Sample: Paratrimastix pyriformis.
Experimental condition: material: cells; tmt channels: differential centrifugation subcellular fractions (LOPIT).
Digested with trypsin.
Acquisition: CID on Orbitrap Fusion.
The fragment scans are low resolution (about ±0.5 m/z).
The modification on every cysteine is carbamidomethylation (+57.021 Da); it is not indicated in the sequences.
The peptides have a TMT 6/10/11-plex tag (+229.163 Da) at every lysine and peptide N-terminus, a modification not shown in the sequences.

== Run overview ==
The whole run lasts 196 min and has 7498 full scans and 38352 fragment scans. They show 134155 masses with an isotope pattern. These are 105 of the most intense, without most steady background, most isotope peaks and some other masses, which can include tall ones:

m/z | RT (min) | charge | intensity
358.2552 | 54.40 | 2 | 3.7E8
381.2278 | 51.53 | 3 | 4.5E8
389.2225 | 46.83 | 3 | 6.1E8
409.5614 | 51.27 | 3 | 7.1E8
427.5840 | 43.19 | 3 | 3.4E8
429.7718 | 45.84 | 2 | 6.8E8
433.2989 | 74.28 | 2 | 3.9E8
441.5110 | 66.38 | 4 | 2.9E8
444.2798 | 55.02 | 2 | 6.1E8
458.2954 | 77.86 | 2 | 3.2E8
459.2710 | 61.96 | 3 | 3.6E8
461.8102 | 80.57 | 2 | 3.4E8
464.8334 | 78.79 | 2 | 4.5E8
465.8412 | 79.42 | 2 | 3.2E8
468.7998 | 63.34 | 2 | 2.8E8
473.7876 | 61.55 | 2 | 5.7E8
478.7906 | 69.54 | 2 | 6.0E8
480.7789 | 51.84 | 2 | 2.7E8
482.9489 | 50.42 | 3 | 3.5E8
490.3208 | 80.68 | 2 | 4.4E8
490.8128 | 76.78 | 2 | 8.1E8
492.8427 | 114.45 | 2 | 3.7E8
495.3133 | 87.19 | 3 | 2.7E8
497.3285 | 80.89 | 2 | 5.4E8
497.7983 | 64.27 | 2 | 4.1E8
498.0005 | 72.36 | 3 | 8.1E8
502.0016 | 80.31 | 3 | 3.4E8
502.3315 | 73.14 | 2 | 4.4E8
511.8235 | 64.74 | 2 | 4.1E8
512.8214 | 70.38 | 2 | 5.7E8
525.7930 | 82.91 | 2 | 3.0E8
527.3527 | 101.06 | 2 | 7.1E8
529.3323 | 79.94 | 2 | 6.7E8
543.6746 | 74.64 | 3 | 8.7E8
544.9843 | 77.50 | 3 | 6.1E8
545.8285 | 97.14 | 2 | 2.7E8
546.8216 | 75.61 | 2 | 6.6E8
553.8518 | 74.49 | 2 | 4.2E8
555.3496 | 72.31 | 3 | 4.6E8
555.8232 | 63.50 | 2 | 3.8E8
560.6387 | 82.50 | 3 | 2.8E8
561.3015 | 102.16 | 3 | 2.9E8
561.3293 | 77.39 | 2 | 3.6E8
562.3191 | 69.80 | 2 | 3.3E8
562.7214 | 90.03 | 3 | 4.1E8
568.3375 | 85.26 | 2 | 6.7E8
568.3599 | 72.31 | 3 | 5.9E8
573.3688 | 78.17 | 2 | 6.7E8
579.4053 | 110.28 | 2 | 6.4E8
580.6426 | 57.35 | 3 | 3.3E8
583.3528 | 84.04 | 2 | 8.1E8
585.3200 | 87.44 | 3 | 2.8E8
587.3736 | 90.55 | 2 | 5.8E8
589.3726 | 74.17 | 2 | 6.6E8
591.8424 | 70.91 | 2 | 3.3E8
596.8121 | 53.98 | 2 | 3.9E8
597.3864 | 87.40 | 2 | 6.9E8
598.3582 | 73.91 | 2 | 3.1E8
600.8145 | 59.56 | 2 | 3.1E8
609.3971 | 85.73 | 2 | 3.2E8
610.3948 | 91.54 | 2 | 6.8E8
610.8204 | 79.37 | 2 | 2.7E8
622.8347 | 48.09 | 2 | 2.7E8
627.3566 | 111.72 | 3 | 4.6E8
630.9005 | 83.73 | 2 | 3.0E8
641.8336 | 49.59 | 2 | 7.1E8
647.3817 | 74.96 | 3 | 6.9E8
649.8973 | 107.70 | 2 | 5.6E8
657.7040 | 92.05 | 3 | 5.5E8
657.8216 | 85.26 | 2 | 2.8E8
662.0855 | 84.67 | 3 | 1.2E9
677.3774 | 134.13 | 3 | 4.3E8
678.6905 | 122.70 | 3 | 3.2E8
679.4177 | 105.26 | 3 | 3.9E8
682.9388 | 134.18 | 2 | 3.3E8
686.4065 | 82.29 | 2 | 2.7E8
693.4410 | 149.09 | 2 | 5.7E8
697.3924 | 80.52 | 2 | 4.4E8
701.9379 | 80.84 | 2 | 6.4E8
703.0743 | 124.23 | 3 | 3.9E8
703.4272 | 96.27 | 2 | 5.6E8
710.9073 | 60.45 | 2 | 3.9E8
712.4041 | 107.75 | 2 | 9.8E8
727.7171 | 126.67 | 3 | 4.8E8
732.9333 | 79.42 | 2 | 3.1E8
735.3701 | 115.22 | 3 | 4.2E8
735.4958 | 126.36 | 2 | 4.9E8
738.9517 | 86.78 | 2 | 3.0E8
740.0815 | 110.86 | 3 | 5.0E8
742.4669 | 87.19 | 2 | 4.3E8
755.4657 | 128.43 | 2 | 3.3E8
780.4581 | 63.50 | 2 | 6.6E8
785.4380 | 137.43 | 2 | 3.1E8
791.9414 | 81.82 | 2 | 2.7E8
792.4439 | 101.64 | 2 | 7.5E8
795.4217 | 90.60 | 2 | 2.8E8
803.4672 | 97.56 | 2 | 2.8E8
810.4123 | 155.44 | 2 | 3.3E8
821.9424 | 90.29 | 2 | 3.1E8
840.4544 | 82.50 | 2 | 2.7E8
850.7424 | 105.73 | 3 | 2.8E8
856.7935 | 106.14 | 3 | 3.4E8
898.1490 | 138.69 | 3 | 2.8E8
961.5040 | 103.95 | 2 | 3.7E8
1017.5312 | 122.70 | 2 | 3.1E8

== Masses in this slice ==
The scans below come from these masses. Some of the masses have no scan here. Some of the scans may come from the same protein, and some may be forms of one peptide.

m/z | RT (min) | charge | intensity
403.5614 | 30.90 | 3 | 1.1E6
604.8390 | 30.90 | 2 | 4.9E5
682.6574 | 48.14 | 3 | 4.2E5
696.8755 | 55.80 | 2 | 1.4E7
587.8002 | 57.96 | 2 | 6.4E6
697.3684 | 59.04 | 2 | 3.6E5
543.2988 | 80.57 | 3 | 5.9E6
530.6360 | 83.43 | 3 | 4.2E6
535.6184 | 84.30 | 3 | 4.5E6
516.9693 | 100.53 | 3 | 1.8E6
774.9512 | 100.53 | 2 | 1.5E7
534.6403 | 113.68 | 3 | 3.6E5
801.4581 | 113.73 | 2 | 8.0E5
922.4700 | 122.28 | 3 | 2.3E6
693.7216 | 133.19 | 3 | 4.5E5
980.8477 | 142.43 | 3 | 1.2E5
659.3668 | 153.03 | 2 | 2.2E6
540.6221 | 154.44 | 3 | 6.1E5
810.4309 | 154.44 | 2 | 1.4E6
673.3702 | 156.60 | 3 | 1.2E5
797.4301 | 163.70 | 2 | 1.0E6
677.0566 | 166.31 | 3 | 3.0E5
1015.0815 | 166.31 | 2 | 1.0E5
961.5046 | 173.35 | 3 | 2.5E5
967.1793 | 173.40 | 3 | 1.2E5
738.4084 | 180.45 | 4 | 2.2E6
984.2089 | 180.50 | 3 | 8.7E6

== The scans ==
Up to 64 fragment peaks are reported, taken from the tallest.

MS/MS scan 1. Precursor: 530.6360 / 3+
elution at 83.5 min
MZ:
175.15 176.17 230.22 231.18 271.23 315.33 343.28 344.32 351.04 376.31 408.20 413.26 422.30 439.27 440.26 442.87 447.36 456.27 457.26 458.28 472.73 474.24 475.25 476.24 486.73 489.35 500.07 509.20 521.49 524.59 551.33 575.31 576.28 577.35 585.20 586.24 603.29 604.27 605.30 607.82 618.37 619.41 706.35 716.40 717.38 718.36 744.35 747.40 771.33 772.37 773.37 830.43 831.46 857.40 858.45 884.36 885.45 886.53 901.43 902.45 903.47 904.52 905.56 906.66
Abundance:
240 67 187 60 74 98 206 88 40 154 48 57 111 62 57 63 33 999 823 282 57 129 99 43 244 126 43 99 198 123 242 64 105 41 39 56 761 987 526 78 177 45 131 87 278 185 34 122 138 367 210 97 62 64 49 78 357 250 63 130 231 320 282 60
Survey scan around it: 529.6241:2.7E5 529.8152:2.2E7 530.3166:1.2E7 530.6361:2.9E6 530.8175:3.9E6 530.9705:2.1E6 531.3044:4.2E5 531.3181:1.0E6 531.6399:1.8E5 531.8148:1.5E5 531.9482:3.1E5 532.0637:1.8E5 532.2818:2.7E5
Fragment annotation:
y1+ +K	376.31
y2+ +L	489.35
y3+ +E	618.37
y4+ +E	747.40
y5+ +H	884.36
y5++	442.87
b4+	706.35
b5++ +H	422.30
b7++ +EE	551.33
b6++ or y6++	486.73
Peptide matches:
1. FELSHEELK (confidence 0.90)
From: HCaRG protein (PAPYR_11844, A0ABQ8U8F7)

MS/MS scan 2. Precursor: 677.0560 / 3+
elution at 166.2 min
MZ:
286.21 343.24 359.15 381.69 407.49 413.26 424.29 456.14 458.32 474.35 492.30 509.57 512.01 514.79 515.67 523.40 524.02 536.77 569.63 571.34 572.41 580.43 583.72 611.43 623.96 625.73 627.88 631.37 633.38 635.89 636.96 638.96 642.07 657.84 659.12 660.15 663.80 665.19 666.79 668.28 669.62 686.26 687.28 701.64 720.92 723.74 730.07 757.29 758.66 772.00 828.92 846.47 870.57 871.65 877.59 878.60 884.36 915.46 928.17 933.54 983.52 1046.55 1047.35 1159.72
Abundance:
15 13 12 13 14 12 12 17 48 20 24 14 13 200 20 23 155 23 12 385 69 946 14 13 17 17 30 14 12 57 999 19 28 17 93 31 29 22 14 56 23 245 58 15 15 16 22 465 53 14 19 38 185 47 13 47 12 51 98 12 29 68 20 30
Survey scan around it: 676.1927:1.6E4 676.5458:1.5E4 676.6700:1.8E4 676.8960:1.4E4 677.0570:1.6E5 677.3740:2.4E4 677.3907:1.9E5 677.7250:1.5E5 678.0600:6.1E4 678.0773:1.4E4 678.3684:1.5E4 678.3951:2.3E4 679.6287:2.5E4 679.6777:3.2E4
Fragment annotation:
y4+	474.35
y5+ +P	571.34
y6+ +D	686.26
y7+ +A	757.29
y8+ +L	870.57
y9+ +L	983.52
y9++	492.30
b5+	846.47
b7+ +SL	1046.55
b7++	524.02
b8+ +L	1159.72
b8++	580.43
b9++ +L	636.96
b11++ +AD	730.07
b14++ +PEA	878.60
b15++ +V	928.17
y6-H2O+	668.28
b6-H2O+	915.46
b7-H2O++	514.79
b9-H2O++	627.88
y5+ 13C	572.41
y6+ 13C	687.28
y8+ 13C	871.65
b7+ 13C	1047.35
Peptide matches:
1. LINFESLLLADPEAVR (confidence 0.99)
From: Adenylyltransferase and sulfurtransferase MOCS3-1 (PAPYR_11751, A0ABQ8U341)

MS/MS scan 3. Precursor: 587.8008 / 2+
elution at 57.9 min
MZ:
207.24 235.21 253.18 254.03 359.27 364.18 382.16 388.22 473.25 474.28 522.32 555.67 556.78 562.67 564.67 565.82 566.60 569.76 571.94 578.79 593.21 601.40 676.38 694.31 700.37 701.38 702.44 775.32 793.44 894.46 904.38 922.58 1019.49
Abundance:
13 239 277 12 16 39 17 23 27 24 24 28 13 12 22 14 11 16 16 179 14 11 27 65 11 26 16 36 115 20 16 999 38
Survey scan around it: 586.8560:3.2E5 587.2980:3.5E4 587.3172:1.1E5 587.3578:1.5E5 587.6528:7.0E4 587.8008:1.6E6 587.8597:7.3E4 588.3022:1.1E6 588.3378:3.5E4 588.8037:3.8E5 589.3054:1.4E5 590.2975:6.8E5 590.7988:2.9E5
Fragment annotation:
y2+ +PH	253.18
y3+ +E	382.16
b1+ +E	359.27
b2+ +Y	522.32
b4+ +AT	694.31
b5+ +V	793.44
b6+ +E	922.58
b7+ +P	1019.49
y2-H2O+	235.21
y3-H2O+	364.18
b4-H2O+	676.38
b5-H2O+	775.32
a6+	894.46
precursor-H2O++	578.79
Peptide matches:
1. EYATVEPH (confidence 0.99)
From: Aminoacyl-histidine dipeptidase (PAPYR_8280, A0ABQ8UAY5)

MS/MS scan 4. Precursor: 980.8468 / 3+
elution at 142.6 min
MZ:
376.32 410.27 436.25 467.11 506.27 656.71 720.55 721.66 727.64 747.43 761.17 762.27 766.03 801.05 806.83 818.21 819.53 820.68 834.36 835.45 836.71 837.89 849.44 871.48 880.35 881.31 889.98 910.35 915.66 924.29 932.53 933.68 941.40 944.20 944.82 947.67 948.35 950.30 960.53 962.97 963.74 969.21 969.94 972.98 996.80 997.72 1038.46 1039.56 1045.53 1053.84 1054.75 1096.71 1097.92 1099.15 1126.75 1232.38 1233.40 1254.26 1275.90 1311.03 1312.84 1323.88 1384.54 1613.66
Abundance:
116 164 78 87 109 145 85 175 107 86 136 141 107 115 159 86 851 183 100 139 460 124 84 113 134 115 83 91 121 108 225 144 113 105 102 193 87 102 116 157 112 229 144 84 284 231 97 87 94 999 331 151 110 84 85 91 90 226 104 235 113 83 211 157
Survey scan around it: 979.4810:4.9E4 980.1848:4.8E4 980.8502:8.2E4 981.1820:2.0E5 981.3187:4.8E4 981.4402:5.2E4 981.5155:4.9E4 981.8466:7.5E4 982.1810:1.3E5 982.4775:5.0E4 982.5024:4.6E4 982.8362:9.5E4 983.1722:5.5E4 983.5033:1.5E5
Fragment annotation:
y4+	506.27
y7+ +GAL	747.43
y8+ +S	834.36
y10+ +GF	1038.46
b5+	727.64
b15++	801.05
b16++ +A	836.71
b17++ +S	880.35
b21++	1053.84
b2-H2O+	410.27
Peptide matches:
1. TPVVTTNESAASAAAASSGGFSGALALFR (confidence 0.60)
From: Major facilitator superfamily (PAPYR_8572, A0ABQ8UFV2), if the peptide is right

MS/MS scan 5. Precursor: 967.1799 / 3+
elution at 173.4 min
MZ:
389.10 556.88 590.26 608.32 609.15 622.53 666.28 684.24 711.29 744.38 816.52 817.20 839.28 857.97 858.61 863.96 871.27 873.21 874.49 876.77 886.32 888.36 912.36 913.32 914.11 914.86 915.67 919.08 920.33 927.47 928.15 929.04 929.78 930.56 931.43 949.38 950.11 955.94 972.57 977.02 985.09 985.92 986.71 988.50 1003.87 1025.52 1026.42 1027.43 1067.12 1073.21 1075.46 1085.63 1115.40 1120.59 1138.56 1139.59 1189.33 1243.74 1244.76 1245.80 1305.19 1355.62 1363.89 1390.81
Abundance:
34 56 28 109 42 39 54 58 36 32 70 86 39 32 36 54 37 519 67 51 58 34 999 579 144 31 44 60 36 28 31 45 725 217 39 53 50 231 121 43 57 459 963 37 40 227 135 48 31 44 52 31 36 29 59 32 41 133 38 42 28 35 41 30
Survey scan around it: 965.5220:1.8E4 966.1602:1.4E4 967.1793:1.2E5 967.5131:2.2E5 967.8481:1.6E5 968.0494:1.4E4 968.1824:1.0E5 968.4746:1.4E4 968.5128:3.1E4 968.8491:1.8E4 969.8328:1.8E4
Fragment annotation:
y6+	684.24
b4+	608.32
b8+	972.57
b11+ +TGI	1243.74
b14++ +SWD	816.52
b15++ +L	873.21
b16++ +L	929.78
b17++ +L	985.92
b4-H2O+	590.26
b18-H2O++	1025.52
b4+ 13C	609.15
b11+ 13C	1244.76
Peptide matches:
1. SFGSPPAVTGISWDLLLPM(ox)GSTYTR as its M+1 isotope (confidence 0.40)
2. SLTTGPPAALWEQGTSSGPLSIALCR (confidence 0.15)
From: HCaRG protein (PAPYR_11844, A0ABQ8U8F7), if the peptide is right

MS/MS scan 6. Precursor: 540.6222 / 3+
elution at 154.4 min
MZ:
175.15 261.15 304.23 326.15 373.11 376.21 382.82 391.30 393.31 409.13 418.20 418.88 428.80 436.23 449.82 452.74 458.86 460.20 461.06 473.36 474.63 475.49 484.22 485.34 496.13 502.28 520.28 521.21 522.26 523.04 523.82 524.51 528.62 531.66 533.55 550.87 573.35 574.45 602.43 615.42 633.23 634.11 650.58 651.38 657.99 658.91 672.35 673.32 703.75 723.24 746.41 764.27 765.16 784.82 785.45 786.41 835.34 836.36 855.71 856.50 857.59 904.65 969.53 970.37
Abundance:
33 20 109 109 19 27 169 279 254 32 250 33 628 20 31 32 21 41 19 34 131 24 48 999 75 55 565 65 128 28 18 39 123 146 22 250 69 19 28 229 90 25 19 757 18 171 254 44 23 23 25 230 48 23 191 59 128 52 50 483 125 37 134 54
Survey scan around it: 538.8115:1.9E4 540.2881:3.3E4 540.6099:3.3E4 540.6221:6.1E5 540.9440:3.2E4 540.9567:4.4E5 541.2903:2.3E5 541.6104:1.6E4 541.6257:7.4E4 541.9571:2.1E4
Fragment annotation:
y1+ +R	175.15
y2+ +E	304.23
y3+ +S	391.30
y4+ +E	520.28
y5+ +M	651.38
y5++	326.15
y6+ +L	764.27
y6++	382.82
y7+ +A	835.34
y7++	418.20
y8++ +L	474.63
y9++ +V	524.51
b3+ +LDD	573.35
b4+ +V	672.35
b5+ +L	785.45
b5++	393.31
b6+ +A	856.50
b6++	428.80
b7+ +L	969.53
b7++	485.34
b8++ +M	550.87
b9++ +E	615.42
b10++ +S	658.91
y4-H2O+	502.28
y5-H2O+	633.23
y4+ 13C	521.21
b3+ 13C	574.45
y5-H2O+ 13C	634.11
b4+ 13C	673.32
y6+ 13C	765.16
b5+ 13C	786.41
y7+ 13C	836.36
b6+ 13C	857.59
b7+ 13C	970.37
Peptide matches:
1. LDDVLALMESER (confidence 0.99)
From: 40S ribosomal protein S28 (PAPYR_5970, A0ABQ8UGA9)

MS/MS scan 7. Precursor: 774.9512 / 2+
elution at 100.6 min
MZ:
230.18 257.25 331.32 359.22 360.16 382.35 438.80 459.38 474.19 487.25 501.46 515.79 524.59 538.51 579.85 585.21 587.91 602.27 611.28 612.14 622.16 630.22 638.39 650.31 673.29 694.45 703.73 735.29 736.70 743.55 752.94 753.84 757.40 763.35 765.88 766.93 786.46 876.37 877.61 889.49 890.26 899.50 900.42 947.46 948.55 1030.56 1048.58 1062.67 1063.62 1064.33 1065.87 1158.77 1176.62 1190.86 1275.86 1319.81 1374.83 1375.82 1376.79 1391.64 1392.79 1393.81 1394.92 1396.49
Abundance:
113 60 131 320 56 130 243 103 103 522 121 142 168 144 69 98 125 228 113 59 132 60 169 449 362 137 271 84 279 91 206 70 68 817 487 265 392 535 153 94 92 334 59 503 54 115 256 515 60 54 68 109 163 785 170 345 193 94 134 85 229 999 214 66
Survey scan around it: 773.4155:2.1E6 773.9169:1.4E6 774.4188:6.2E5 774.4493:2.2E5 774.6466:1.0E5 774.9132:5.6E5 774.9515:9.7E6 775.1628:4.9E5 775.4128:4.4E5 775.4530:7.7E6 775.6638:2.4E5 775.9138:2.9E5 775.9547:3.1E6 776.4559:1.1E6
Fragment annotation:
y4+	501.46
y5+ +T	602.27
y6+ +A	673.29
y7+ +L	786.46
y8+ +L	899.50
y9+ +Y	1062.67
y10+ +Q	1190.86
b1+ +E	359.22
b2+ +Q	487.25
b3+ +Y	650.31
b4+ +L	763.35
b5+ +L	876.37
b6+ +A	947.46
b7+ +T	1048.58
b8+ +Q	1176.62
b9+ +V	1275.86
b10+ +V	1374.83
y2-NH3+	257.25
b7-H2O+	1030.56
a1+	331.32
a2+	459.38
a3+	622.16
a4+	735.29
precursor-H2O++	765.88
b1+ 13C	360.16
y8+ 13C	900.42
b6+ 13C	948.55
y9+ 13C	1063.62
b10+ 13C	1375.82
Peptide matches:
1. EQYLLATQVVR (confidence 0.99)
From: T-complex protein 1 subunit epsilon (PAPYR_797, A0ABQ8UUH6)

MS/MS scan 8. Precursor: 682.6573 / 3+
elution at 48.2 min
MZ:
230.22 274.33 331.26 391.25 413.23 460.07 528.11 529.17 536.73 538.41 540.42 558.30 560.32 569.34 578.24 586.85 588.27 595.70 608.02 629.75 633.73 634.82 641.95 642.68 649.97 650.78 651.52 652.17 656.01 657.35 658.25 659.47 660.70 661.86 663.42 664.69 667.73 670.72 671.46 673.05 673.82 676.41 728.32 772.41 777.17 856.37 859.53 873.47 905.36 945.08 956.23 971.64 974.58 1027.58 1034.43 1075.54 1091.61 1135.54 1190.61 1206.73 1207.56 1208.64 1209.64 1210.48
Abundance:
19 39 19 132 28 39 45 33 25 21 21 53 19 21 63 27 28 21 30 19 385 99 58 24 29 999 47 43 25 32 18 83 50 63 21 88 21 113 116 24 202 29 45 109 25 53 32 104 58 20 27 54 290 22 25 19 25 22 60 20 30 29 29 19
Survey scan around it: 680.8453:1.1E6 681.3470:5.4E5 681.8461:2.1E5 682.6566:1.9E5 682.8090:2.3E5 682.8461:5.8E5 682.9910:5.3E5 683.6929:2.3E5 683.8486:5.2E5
Fragment annotation:
y3+ +HTR	413.23
y5+ +ED	657.35
y6+ +D	772.41
y7+ +T	873.47
y8+ +T	974.58
y9+ +T	1075.54
y9++	538.41
y10+ +D	1190.61
b4+	558.30
b5+ +L	671.46
b8+ +GQD	971.64
y11-H2O++	650.78
b4-H2O+	540.42
y5+ 13C	658.25
Peptide matches:
1. GPSSLGQDTTTDEDHTR (confidence 0.99)
From: TmcB/TmcC TPR repeats domain-containing protein (PAPYR_6521, A0ABQ8UM52)

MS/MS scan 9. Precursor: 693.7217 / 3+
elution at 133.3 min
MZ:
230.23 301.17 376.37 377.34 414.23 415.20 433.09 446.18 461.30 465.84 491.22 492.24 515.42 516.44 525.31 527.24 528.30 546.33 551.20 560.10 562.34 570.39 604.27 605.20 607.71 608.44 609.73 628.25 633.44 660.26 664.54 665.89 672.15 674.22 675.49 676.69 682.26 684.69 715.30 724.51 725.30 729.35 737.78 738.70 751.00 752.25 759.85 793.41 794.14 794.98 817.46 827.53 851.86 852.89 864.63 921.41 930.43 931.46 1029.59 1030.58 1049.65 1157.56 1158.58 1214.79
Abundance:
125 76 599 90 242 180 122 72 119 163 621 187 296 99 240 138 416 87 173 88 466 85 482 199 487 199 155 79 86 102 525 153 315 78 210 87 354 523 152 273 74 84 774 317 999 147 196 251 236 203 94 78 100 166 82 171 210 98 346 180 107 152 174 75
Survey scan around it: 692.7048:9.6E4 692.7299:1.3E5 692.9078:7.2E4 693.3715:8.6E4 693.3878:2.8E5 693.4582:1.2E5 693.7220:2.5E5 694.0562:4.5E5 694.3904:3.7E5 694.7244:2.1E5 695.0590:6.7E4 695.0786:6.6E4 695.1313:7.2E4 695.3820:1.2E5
Fragment annotation:
y2+ +DK	491.22
y3+ +L	604.27
y5+ +LM(ox)	864.63
y6+ +G	921.41
y6++	461.30
y7+ +Q	1049.65
y7++	525.31
b5+	817.46
b6+ +L	930.43
b7+ +V	1029.59
b7++	515.42
b8+ +Q	1157.56
b9+ +G	1214.79
b9++	607.71
b10++ +L	664.54
b11++ +M(ox)	737.78
b13++ +LD	851.86
b8-H2O++	570.39
y1+ or y4++	376.37
y2+ 13C	492.24
y3+ 13C	605.20
b6+ 13C	931.46
b7+ 13C	1030.58
Peptide matches:
1. LEDTELVQGLM(ox)LDK as its M+1 isotope (confidence 0.99)
From: T-complex protein 1 subunit epsilon (PAPYR_797, A0ABQ8UUH6)

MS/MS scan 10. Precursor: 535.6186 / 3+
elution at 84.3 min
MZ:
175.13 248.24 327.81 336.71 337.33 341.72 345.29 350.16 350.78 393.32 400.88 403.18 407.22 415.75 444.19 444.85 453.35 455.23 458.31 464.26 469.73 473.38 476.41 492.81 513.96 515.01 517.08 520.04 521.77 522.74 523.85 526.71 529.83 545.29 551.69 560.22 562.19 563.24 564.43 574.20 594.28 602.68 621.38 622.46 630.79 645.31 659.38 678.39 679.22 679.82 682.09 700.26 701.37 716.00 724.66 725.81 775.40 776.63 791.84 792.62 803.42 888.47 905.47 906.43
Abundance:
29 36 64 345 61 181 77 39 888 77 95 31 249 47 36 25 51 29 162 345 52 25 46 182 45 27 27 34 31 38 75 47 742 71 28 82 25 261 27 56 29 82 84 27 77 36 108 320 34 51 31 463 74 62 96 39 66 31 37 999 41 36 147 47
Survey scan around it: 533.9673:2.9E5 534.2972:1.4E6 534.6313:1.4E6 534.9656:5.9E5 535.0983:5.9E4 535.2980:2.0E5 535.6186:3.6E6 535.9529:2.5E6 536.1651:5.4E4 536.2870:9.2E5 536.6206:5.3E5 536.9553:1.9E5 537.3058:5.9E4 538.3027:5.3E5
Fragment annotation: none
Peptide matches: unidentified

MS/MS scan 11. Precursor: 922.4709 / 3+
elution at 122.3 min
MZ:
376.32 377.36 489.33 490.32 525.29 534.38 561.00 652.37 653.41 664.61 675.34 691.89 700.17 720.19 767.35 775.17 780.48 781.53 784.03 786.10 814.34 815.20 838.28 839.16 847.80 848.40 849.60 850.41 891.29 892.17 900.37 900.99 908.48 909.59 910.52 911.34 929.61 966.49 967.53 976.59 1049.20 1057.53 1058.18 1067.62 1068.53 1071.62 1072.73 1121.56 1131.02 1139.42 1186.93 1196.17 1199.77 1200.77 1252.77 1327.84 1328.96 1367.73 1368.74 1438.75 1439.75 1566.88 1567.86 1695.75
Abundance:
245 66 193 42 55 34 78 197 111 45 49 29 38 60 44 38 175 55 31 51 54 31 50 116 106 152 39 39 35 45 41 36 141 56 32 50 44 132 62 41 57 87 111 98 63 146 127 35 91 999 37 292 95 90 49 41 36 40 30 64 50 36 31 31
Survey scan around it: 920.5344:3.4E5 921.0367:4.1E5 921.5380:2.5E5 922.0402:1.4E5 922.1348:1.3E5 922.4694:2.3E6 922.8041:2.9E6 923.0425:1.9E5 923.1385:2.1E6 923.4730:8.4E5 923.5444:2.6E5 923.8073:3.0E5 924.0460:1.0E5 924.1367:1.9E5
Fragment annotation:
y1+ +K	376.32
y2+ +L	489.33
y3+ +Y	652.37
y4+ +Q	780.48
y5+ +Q	908.48
y6+ +Y	1071.62
y7+ +Q	1199.77
y8+ +Q	1327.84
y11++ +GDA	786.10
y12++ +G	814.34
b4+	767.35
b6+ +AQ	966.49
b7+ +T	1067.62
b10+ +AGG	1252.77
b11+ +D	1367.73
b12+ +A	1438.75
b13+ +Q	1566.88
b13++	784.03
b14++ +Q	848.40
b15++ +Y	929.61
b18++ +QQY	1139.42
b11-H2O++	675.34
b14-H2O++	839.16
b17++ or y17++	1057.53
y2+ 13C	490.32
y4+ 13C	781.53
y5+ 13C	909.59
b6+ 13C	967.53
b7+ 13C	1068.53
y7+ 13C	1200.77
y8+ 13C	1328.96
b11+ 13C	1368.74
b12+ 13C	1439.75
b13+ 13C	1567.86
Peptide matches:
1. FFENAQTAGGDAQQYQQYLK (confidence 0.99)
From: Major facilitator superfamily (PAPYR_8572, A0ABQ8UFV2)

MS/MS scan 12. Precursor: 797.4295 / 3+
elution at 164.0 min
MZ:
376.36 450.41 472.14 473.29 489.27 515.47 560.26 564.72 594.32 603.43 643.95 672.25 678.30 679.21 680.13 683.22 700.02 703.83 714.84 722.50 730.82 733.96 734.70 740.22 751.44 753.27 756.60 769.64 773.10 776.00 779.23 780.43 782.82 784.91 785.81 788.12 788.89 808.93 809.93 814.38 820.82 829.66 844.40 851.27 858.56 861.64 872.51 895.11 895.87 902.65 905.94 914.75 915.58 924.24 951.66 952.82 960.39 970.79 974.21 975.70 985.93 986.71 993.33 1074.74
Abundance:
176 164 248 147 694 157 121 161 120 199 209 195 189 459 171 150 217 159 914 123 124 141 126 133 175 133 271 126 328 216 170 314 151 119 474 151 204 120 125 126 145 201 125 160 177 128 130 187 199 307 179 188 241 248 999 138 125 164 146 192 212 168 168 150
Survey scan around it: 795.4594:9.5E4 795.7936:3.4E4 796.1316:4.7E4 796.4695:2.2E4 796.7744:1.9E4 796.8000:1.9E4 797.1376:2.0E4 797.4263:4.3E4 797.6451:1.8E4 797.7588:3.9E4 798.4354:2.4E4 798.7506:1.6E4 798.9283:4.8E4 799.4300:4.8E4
Fragment annotation: none
Peptide matches: not identified

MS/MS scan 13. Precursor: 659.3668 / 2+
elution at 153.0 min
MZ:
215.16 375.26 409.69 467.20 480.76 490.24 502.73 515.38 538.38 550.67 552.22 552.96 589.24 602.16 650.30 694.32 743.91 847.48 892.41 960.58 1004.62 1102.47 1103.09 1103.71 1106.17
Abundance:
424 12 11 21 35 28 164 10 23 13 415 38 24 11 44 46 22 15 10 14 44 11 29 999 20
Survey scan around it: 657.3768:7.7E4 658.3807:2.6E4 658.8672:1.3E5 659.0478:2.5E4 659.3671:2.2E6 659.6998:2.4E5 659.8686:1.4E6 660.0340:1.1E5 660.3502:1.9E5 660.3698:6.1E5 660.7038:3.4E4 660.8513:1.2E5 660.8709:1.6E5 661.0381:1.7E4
Fragment annotation:
y2+ +PV	215.16
b8+	1004.62
b9+ +V	1103.71
precursor-H2O++	650.30
Peptide matches:
1. AFADALDAVPV (confidence 0.60)
From: T-complex protein 1 subunit epsilon (PAPYR_797, A0ABQ8UUH6), if the peptide is right

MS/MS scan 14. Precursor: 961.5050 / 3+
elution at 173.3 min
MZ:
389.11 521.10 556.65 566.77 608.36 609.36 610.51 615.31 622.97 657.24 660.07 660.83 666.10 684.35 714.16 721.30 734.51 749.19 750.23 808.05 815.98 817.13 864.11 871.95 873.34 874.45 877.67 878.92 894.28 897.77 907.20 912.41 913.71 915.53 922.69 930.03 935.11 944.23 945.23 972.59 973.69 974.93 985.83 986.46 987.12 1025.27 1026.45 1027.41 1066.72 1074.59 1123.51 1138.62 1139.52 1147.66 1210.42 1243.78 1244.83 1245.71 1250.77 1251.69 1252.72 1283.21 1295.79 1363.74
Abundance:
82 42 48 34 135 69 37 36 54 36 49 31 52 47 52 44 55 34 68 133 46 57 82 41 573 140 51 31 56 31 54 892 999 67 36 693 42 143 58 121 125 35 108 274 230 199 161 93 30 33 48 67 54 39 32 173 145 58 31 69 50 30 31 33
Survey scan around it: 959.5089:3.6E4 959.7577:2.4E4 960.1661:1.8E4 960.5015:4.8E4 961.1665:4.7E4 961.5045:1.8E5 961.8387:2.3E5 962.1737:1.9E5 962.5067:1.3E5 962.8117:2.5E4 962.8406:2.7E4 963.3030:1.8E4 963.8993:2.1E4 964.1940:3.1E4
Fragment annotation:
y6+	684.35
y8+ +PM	912.41
y10+ +LL	1138.62
y11+ +L	1251.69
b4+	608.36
b8+	972.59
b11+ +TGI	1243.78
b15++	873.34
b17++ +LL	986.46
b15-H2O++	864.11
y10+ 13C	1139.52
b11+ 13C	1244.83
y11+ 13C	1252.72
Peptide matches:
1. SFGSPPAVTGISWDLLLPMGSTYTR (confidence 0.99)
From: HCaRG protein (PAPYR_11844, A0ABQ8U8F7)

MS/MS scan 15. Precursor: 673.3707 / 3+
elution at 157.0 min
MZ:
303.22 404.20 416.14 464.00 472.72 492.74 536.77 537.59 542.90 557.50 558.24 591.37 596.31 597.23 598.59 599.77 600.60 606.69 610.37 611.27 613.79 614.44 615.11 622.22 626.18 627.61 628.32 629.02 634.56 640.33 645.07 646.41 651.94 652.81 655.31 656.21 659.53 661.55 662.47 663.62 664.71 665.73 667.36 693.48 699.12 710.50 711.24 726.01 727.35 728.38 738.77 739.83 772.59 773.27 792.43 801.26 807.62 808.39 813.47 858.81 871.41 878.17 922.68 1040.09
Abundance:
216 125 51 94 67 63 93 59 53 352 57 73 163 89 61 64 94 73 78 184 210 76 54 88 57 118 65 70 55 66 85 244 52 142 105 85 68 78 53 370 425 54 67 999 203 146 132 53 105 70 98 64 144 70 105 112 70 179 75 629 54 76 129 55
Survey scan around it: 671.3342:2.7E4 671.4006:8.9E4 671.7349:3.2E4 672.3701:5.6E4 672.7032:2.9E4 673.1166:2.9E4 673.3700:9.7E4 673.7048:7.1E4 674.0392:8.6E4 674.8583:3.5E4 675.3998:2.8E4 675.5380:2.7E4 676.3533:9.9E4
Fragment annotation:
y3+ +GAR	303.22
y4+ +T	404.20
y6+ +M(ox)A	622.22
y7+ +A	693.48
y8+ +V	792.43
b1+ +W	416.14
b6+	871.41
b8++ +LE	557.50
b9++ +L	613.79
b10++ +V	663.62
b11++ +A	699.12
b12++ +M(ox)	772.59
b13++ +A	808.39
b14++ +T	858.81
b16++ +GA	922.68
b4-H2O+	611.27
Peptide matches:
1. WVGGLELELVAM(ox)ATGAR (confidence 0.99)
From: T-complex protein 1 subunit epsilon (PAPYR_797, A0ABQ8UUH6)

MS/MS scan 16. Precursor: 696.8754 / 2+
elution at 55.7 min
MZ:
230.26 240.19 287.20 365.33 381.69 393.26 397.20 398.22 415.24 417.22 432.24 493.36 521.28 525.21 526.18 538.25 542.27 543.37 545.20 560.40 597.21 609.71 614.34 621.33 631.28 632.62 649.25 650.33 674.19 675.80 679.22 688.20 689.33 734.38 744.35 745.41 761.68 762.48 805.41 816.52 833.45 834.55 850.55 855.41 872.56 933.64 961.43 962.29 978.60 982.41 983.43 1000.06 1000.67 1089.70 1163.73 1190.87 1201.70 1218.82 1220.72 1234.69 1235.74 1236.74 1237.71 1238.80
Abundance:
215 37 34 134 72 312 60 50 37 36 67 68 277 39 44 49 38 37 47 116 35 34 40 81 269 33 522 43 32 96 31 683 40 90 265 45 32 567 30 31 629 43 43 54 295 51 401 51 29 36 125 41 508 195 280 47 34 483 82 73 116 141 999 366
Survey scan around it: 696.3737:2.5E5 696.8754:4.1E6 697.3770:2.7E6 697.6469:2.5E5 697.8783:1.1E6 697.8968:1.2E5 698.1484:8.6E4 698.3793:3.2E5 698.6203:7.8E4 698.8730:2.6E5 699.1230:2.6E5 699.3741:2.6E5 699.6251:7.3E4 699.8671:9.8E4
Fragment annotation:
y3+ +QER	432.24
y4+ +Q	560.40
y6+ +LA	744.35
y7+ +Q	872.56
y8+ +Q	1000.67
b1+ +Y	393.26
b2+ +Q	521.28
b3+ +Q	649.25
b4+ +L	762.48
b5+ +A	833.45
b6+ +Q	961.43
b7+ +Q	1089.70
b8+ +E	1218.82
y2-NH3+	287.20
y3-NH3+	415.24
y4-H2O+	542.27
y5-NH3+	614.34
y7-NH3+	855.41
y8-H2O+	982.41
y8-NH3+	983.43
b5-NH3+	816.52
b8-NH3+	1201.70
a1+	365.33
a2+	493.36
a3+	621.33
a4+	734.38
a6+	933.64
y5+ or b3-H2O+	631.28
precursor-H2O++	688.20
b3+ 13C	650.33
b5+ 13C	834.55
b6+ 13C	962.29
Peptide matches:
1. YQQLAQQER (confidence 0.99)
From: T-complex protein 1 subunit epsilon (PAPYR_797, A0ABQ8UUH6)

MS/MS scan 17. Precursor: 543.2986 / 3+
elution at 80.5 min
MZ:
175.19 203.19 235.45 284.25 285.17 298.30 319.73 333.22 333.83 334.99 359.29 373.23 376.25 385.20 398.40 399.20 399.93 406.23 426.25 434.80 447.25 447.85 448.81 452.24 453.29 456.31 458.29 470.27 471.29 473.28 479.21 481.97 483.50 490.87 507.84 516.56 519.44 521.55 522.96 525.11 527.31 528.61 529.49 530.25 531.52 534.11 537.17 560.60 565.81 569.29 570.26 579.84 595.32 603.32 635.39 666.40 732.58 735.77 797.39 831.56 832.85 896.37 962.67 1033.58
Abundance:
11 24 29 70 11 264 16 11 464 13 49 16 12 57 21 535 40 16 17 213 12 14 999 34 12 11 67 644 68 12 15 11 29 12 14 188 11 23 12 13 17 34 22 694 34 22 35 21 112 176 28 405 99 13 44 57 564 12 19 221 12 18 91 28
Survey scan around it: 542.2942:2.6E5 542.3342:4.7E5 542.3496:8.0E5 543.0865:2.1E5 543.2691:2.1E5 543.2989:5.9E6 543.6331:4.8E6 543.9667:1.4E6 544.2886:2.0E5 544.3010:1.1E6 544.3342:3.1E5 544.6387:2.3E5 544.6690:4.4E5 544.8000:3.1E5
Fragment annotation:
y4+	470.27
y5+ +V	569.29
y6+ +Y	732.58
y7+ +V	831.56
y8+ +M	962.67
y9+ +A	1033.58
y11++ +VH	635.39
b1+ +E	359.29
b2+ +V	458.29
b3+ +H	595.32
b3++	298.30
b4+ +A	666.40
b4++	333.83
b5++ +M	399.20
b6++ +V	448.81
b7++ +Y	530.25
b8++ +V	579.84
y4-H2O+	452.24
y4-H2O+ 13C	453.29
y4+ 13C	471.29
y5+ 13C	570.26
Peptide matches:
1. EVHAMVYVPTPR (confidence 0.99)
From: Aminoacyl-histidine dipeptidase (PAPYR_8280, A0ABQ8UAY5)

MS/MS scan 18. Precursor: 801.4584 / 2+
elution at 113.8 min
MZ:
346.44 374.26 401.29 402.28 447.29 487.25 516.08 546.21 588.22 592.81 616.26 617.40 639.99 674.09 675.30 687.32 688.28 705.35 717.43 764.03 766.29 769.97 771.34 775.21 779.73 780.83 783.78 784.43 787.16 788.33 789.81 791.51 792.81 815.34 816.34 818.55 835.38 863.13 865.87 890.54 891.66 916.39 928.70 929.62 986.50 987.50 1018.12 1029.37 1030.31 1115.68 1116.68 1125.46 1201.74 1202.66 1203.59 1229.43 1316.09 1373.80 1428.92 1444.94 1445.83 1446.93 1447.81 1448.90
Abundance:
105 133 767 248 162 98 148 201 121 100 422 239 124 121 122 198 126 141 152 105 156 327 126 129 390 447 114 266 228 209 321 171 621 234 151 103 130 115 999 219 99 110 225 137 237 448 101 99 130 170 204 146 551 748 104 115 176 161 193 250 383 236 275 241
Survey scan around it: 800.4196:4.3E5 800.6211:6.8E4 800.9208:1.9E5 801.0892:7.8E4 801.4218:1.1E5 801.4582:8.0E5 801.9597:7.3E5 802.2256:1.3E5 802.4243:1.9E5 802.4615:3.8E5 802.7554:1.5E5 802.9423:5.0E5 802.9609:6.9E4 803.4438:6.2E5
Fragment annotation:
y3+ +IIR	401.29
y4+ +D	516.08
y6+ +TG	674.09
y9+ +AQL	986.50
y10+ +E	1115.68
b2+ +GS	374.26
b3+ +L	487.25
b4+ +E	616.26
b5+ +A	687.32
b6+ +Q	815.34
b8+ +LT	1029.37
b10+ +GD	1201.74
a4+	588.22
precursor-H2O++	792.81
y3+ 13C	402.28
b6+ 13C	816.34
Peptide matches:
1. GSLEAQLTGDIIR (confidence 0.99)
From: Uncharacterized protein (PAPYR_2803, A0ABQ8UTS5)

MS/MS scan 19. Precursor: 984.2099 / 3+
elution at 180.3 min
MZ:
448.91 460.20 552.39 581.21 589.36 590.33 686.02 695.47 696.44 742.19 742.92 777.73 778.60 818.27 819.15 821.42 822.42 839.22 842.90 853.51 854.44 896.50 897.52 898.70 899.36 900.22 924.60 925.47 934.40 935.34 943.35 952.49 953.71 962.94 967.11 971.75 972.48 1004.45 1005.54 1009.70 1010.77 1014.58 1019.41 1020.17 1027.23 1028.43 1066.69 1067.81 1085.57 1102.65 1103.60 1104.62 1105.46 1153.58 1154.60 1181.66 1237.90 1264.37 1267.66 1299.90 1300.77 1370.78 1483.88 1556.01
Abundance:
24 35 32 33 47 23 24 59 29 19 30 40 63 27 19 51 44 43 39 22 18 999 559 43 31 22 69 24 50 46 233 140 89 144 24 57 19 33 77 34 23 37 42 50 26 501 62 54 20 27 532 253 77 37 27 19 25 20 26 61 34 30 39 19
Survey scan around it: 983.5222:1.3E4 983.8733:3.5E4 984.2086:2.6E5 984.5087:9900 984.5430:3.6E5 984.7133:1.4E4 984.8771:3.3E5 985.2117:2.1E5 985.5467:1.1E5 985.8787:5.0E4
Fragment annotation:
y5+	589.36
y8+ +PPI	896.50
y8++	448.91
y10+ +GL	1066.69
y12+ +NS	1267.66
y18++	924.60
b9+	1103.60
b12+ +PVA	1370.78
b13+ +L	1483.88
b17++	943.35
b19++ +GL	1028.43
b18-H2O++ or b18-NH3++	962.94
y5+ 13C	590.33
y8+ 13C	897.52
b9+ 13C	1104.62
Peptide matches:
1. AFADALDAVPVALAENSGLPPIETLAR (confidence 0.99)
From: T-complex protein 1 subunit epsilon (PAPYR_797, A0ABQ8UUH6)

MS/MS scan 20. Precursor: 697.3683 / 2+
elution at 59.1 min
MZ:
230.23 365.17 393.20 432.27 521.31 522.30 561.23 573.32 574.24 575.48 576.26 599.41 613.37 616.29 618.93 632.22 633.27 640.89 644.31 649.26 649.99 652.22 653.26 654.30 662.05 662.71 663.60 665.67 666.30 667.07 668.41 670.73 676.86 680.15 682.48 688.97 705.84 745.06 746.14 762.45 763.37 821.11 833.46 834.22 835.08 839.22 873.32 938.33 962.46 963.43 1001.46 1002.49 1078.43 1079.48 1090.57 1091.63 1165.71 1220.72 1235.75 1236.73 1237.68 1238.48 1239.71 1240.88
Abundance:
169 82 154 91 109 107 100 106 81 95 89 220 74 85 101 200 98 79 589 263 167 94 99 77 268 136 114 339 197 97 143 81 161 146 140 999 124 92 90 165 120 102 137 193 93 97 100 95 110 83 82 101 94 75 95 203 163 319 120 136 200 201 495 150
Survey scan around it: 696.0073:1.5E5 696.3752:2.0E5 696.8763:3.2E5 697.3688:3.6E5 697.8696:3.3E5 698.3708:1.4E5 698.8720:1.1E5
Compared with scan 16, this peptide measures about 0.99 Da heavier. Recurring here: that scan's b1+, b2+, b3+, b4+, b5+ and y3+.
Fragment annotation:
y3+ +QER	432.27
y4+ +Q(deam)	561.23
y5+ +A	632.22
y7+ +QL	873.32
y8+ +Q	1001.46
b1+ +Y	393.20
b2+ +Q	521.31
b3+ +Q	649.26
b4+ +L	762.45
b5+ +A	833.46
b6+ +Q(deam)	962.46
b7+ +Q	1090.57
a1+	365.17
y5+ 13C	633.27
b6+ 13C	963.43
Peptide matches:
1. YQQLAQ(deam)QER (confidence 0.98)
From: T-complex protein 1 subunit epsilon (PAPYR_797, A0ABQ8UUH6)

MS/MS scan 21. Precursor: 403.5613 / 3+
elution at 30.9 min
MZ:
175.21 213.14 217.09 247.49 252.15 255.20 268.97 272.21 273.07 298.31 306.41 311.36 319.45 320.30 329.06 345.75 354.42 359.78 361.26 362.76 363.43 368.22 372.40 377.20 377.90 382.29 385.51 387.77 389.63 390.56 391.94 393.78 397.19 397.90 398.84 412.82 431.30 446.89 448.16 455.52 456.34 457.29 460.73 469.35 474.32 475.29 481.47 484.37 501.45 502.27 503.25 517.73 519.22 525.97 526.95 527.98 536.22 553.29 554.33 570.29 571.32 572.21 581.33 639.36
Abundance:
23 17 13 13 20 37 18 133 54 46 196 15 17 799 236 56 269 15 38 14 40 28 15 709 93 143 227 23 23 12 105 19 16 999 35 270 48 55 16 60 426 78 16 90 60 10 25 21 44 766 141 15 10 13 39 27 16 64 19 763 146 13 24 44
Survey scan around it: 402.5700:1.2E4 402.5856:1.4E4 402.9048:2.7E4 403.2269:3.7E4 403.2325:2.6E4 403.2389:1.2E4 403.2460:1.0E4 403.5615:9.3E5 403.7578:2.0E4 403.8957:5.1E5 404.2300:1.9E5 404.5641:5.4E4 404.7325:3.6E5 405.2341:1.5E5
Fragment annotation:
y1+ +R	175.21
y2+ +P	272.21
y4+ +AI	456.34
y5+ +N	570.29
y6++ +H	354.42
b3+ +GGS	431.30
b4+ +A	502.27
b5+ +H	639.36
b5++	320.30
b6++ +N	377.20
b7++ +A	412.82
b8++ +I	469.35
y2-NH3+	255.20
b4-H2O+	484.37
a4+	474.32
precursor-H2O+++	397.90
y4+ 13C	457.29
b4+ 13C	503.25
y5+ 13C	571.32
Peptide matches:
1. GGSAHNAIPR (confidence 0.99)
From: Aminoacyl-histidine dipeptidase (PAPYR_8280, A0ABQ8UAY5)

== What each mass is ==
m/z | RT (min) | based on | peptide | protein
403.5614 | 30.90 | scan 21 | GGSAHNAIPR | Aminoacyl-histidine dipeptidase (A0ABQ8UAY5)
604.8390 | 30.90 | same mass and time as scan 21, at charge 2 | GGSAHNAIPR | Aminoacyl-histidine dipeptidase (A0ABQ8UAY5)
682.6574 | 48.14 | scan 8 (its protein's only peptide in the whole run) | GPSSLGQDTTTDEDHTR | TmcB/TmcC TPR repeats domain-containing protein (A0ABQ8UM52) (rests on one peptide)
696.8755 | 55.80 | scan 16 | YQQLAQQER | T-complex protein 1 subunit epsilon (A0ABQ8UUH6)
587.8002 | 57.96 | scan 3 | EYATVEPH | Aminoacyl-histidine dipeptidase (A0ABQ8UAY5)
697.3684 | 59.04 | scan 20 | YQQLAQ(deam)QER | T-complex protein 1 subunit epsilon (A0ABQ8UUH6)
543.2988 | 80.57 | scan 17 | EVHAMVYVPTPR | Aminoacyl-histidine dipeptidase (A0ABQ8UAY5)
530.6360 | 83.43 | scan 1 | FELSHEELK | HCaRG protein (A0ABQ8U8F7)
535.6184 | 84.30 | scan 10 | not assigned | -
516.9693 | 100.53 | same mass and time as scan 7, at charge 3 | EQYLLATQVVR | T-complex protein 1 subunit epsilon (A0ABQ8UUH6)
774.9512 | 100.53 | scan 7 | EQYLLATQVVR | T-complex protein 1 subunit epsilon (A0ABQ8UUH6)
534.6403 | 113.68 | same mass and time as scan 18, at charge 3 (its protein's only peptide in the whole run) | GSLEAQLTGDIIR | Uncharacterized protein (A0ABQ8UTS5) (rests on one peptide)
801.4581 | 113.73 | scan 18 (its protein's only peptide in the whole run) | GSLEAQLTGDIIR | Uncharacterized protein (A0ABQ8UTS5) (rests on one peptide)
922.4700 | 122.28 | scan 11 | FFENAQTAGGDAQQYQQYLK | Major facilitator superfamily (A0ABQ8UFV2)
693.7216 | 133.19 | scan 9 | LEDTELVQGLM(ox)LDK as its M+1 isotope | T-complex protein 1 subunit epsilon (A0ABQ8UUH6)
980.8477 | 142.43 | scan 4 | TPVVTTNESAASAAAASSGGFSGALALFR (uncertain) | Major facilitator superfamily (A0ABQ8UFV2), if the peptide is right
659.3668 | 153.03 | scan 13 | AFADALDAVPV (uncertain) | T-complex protein 1 subunit epsilon (A0ABQ8UUH6), if the peptide is right
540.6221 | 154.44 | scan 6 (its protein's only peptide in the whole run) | LDDVLALMESER | 40S ribosomal protein S28 (A0ABQ8UGA9) (rests on one peptide)
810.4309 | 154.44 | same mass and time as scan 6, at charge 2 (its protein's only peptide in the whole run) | LDDVLALMESER | 40S ribosomal protein S28 (A0ABQ8UGA9) (rests on one peptide)
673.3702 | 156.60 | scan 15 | WVGGLELELVAM(ox)ATGAR | T-complex protein 1 subunit epsilon (A0ABQ8UUH6)
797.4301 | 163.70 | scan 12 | not assigned | -
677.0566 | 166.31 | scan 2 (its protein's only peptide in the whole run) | LINFESLLLADPEAVR | Adenylyltransferase and sulfurtransferase MOCS3-1 (A0ABQ8U341) (rests on one peptide)
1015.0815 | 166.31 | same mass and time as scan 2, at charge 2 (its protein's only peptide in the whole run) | LINFESLLLADPEAVR | Adenylyltransferase and sulfurtransferase MOCS3-1 (A0ABQ8U341) (rests on one peptide)
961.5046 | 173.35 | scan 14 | SFGSPPAVTGISWDLLLPMGSTYTR | HCaRG protein (A0ABQ8U8F7)
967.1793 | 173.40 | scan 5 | SFGSPPAVTGISWDLLLPM(ox)GSTYTR as its M+1 isotope (only a guess) | HCaRG protein (A0ABQ8U8F7), if the peptide is right
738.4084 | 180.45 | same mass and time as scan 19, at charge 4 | AFADALDAVPVALAENSGLPPIETLAR | T-complex protein 1 subunit epsilon (A0ABQ8UUH6)
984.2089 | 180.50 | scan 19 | AFADALDAVPVALAENSGLPPIETLAR | T-complex protein 1 subunit epsilon (A0ABQ8UUH6)

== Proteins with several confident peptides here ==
- Scans 1 and 14: 2 peptides of HCaRG protein (PAPYR_11844, A0ABQ8U8F7). These scans cover residues 127-151 and 219-227 of its 244 residues. Scan 5 may belong here too.
- Scans 3, 17 and 21: 3 peptides of Aminoacyl-histidine dipeptidase (PAPYR_8280, A0ABQ8UAY5). These scans cover residues 253-274 and 292-299 of its 408 residues.
- Scans 7, 9, 15, 16, 19 and 20: 5 peptides of T-complex protein 1 subunit epsilon (PAPYR_797, A0ABQ8UUH6). These scans cover residues 219-232, 274-282, 324-340, 451-477 and 516-526 of its 543 residues. Scan 13 may belong here too.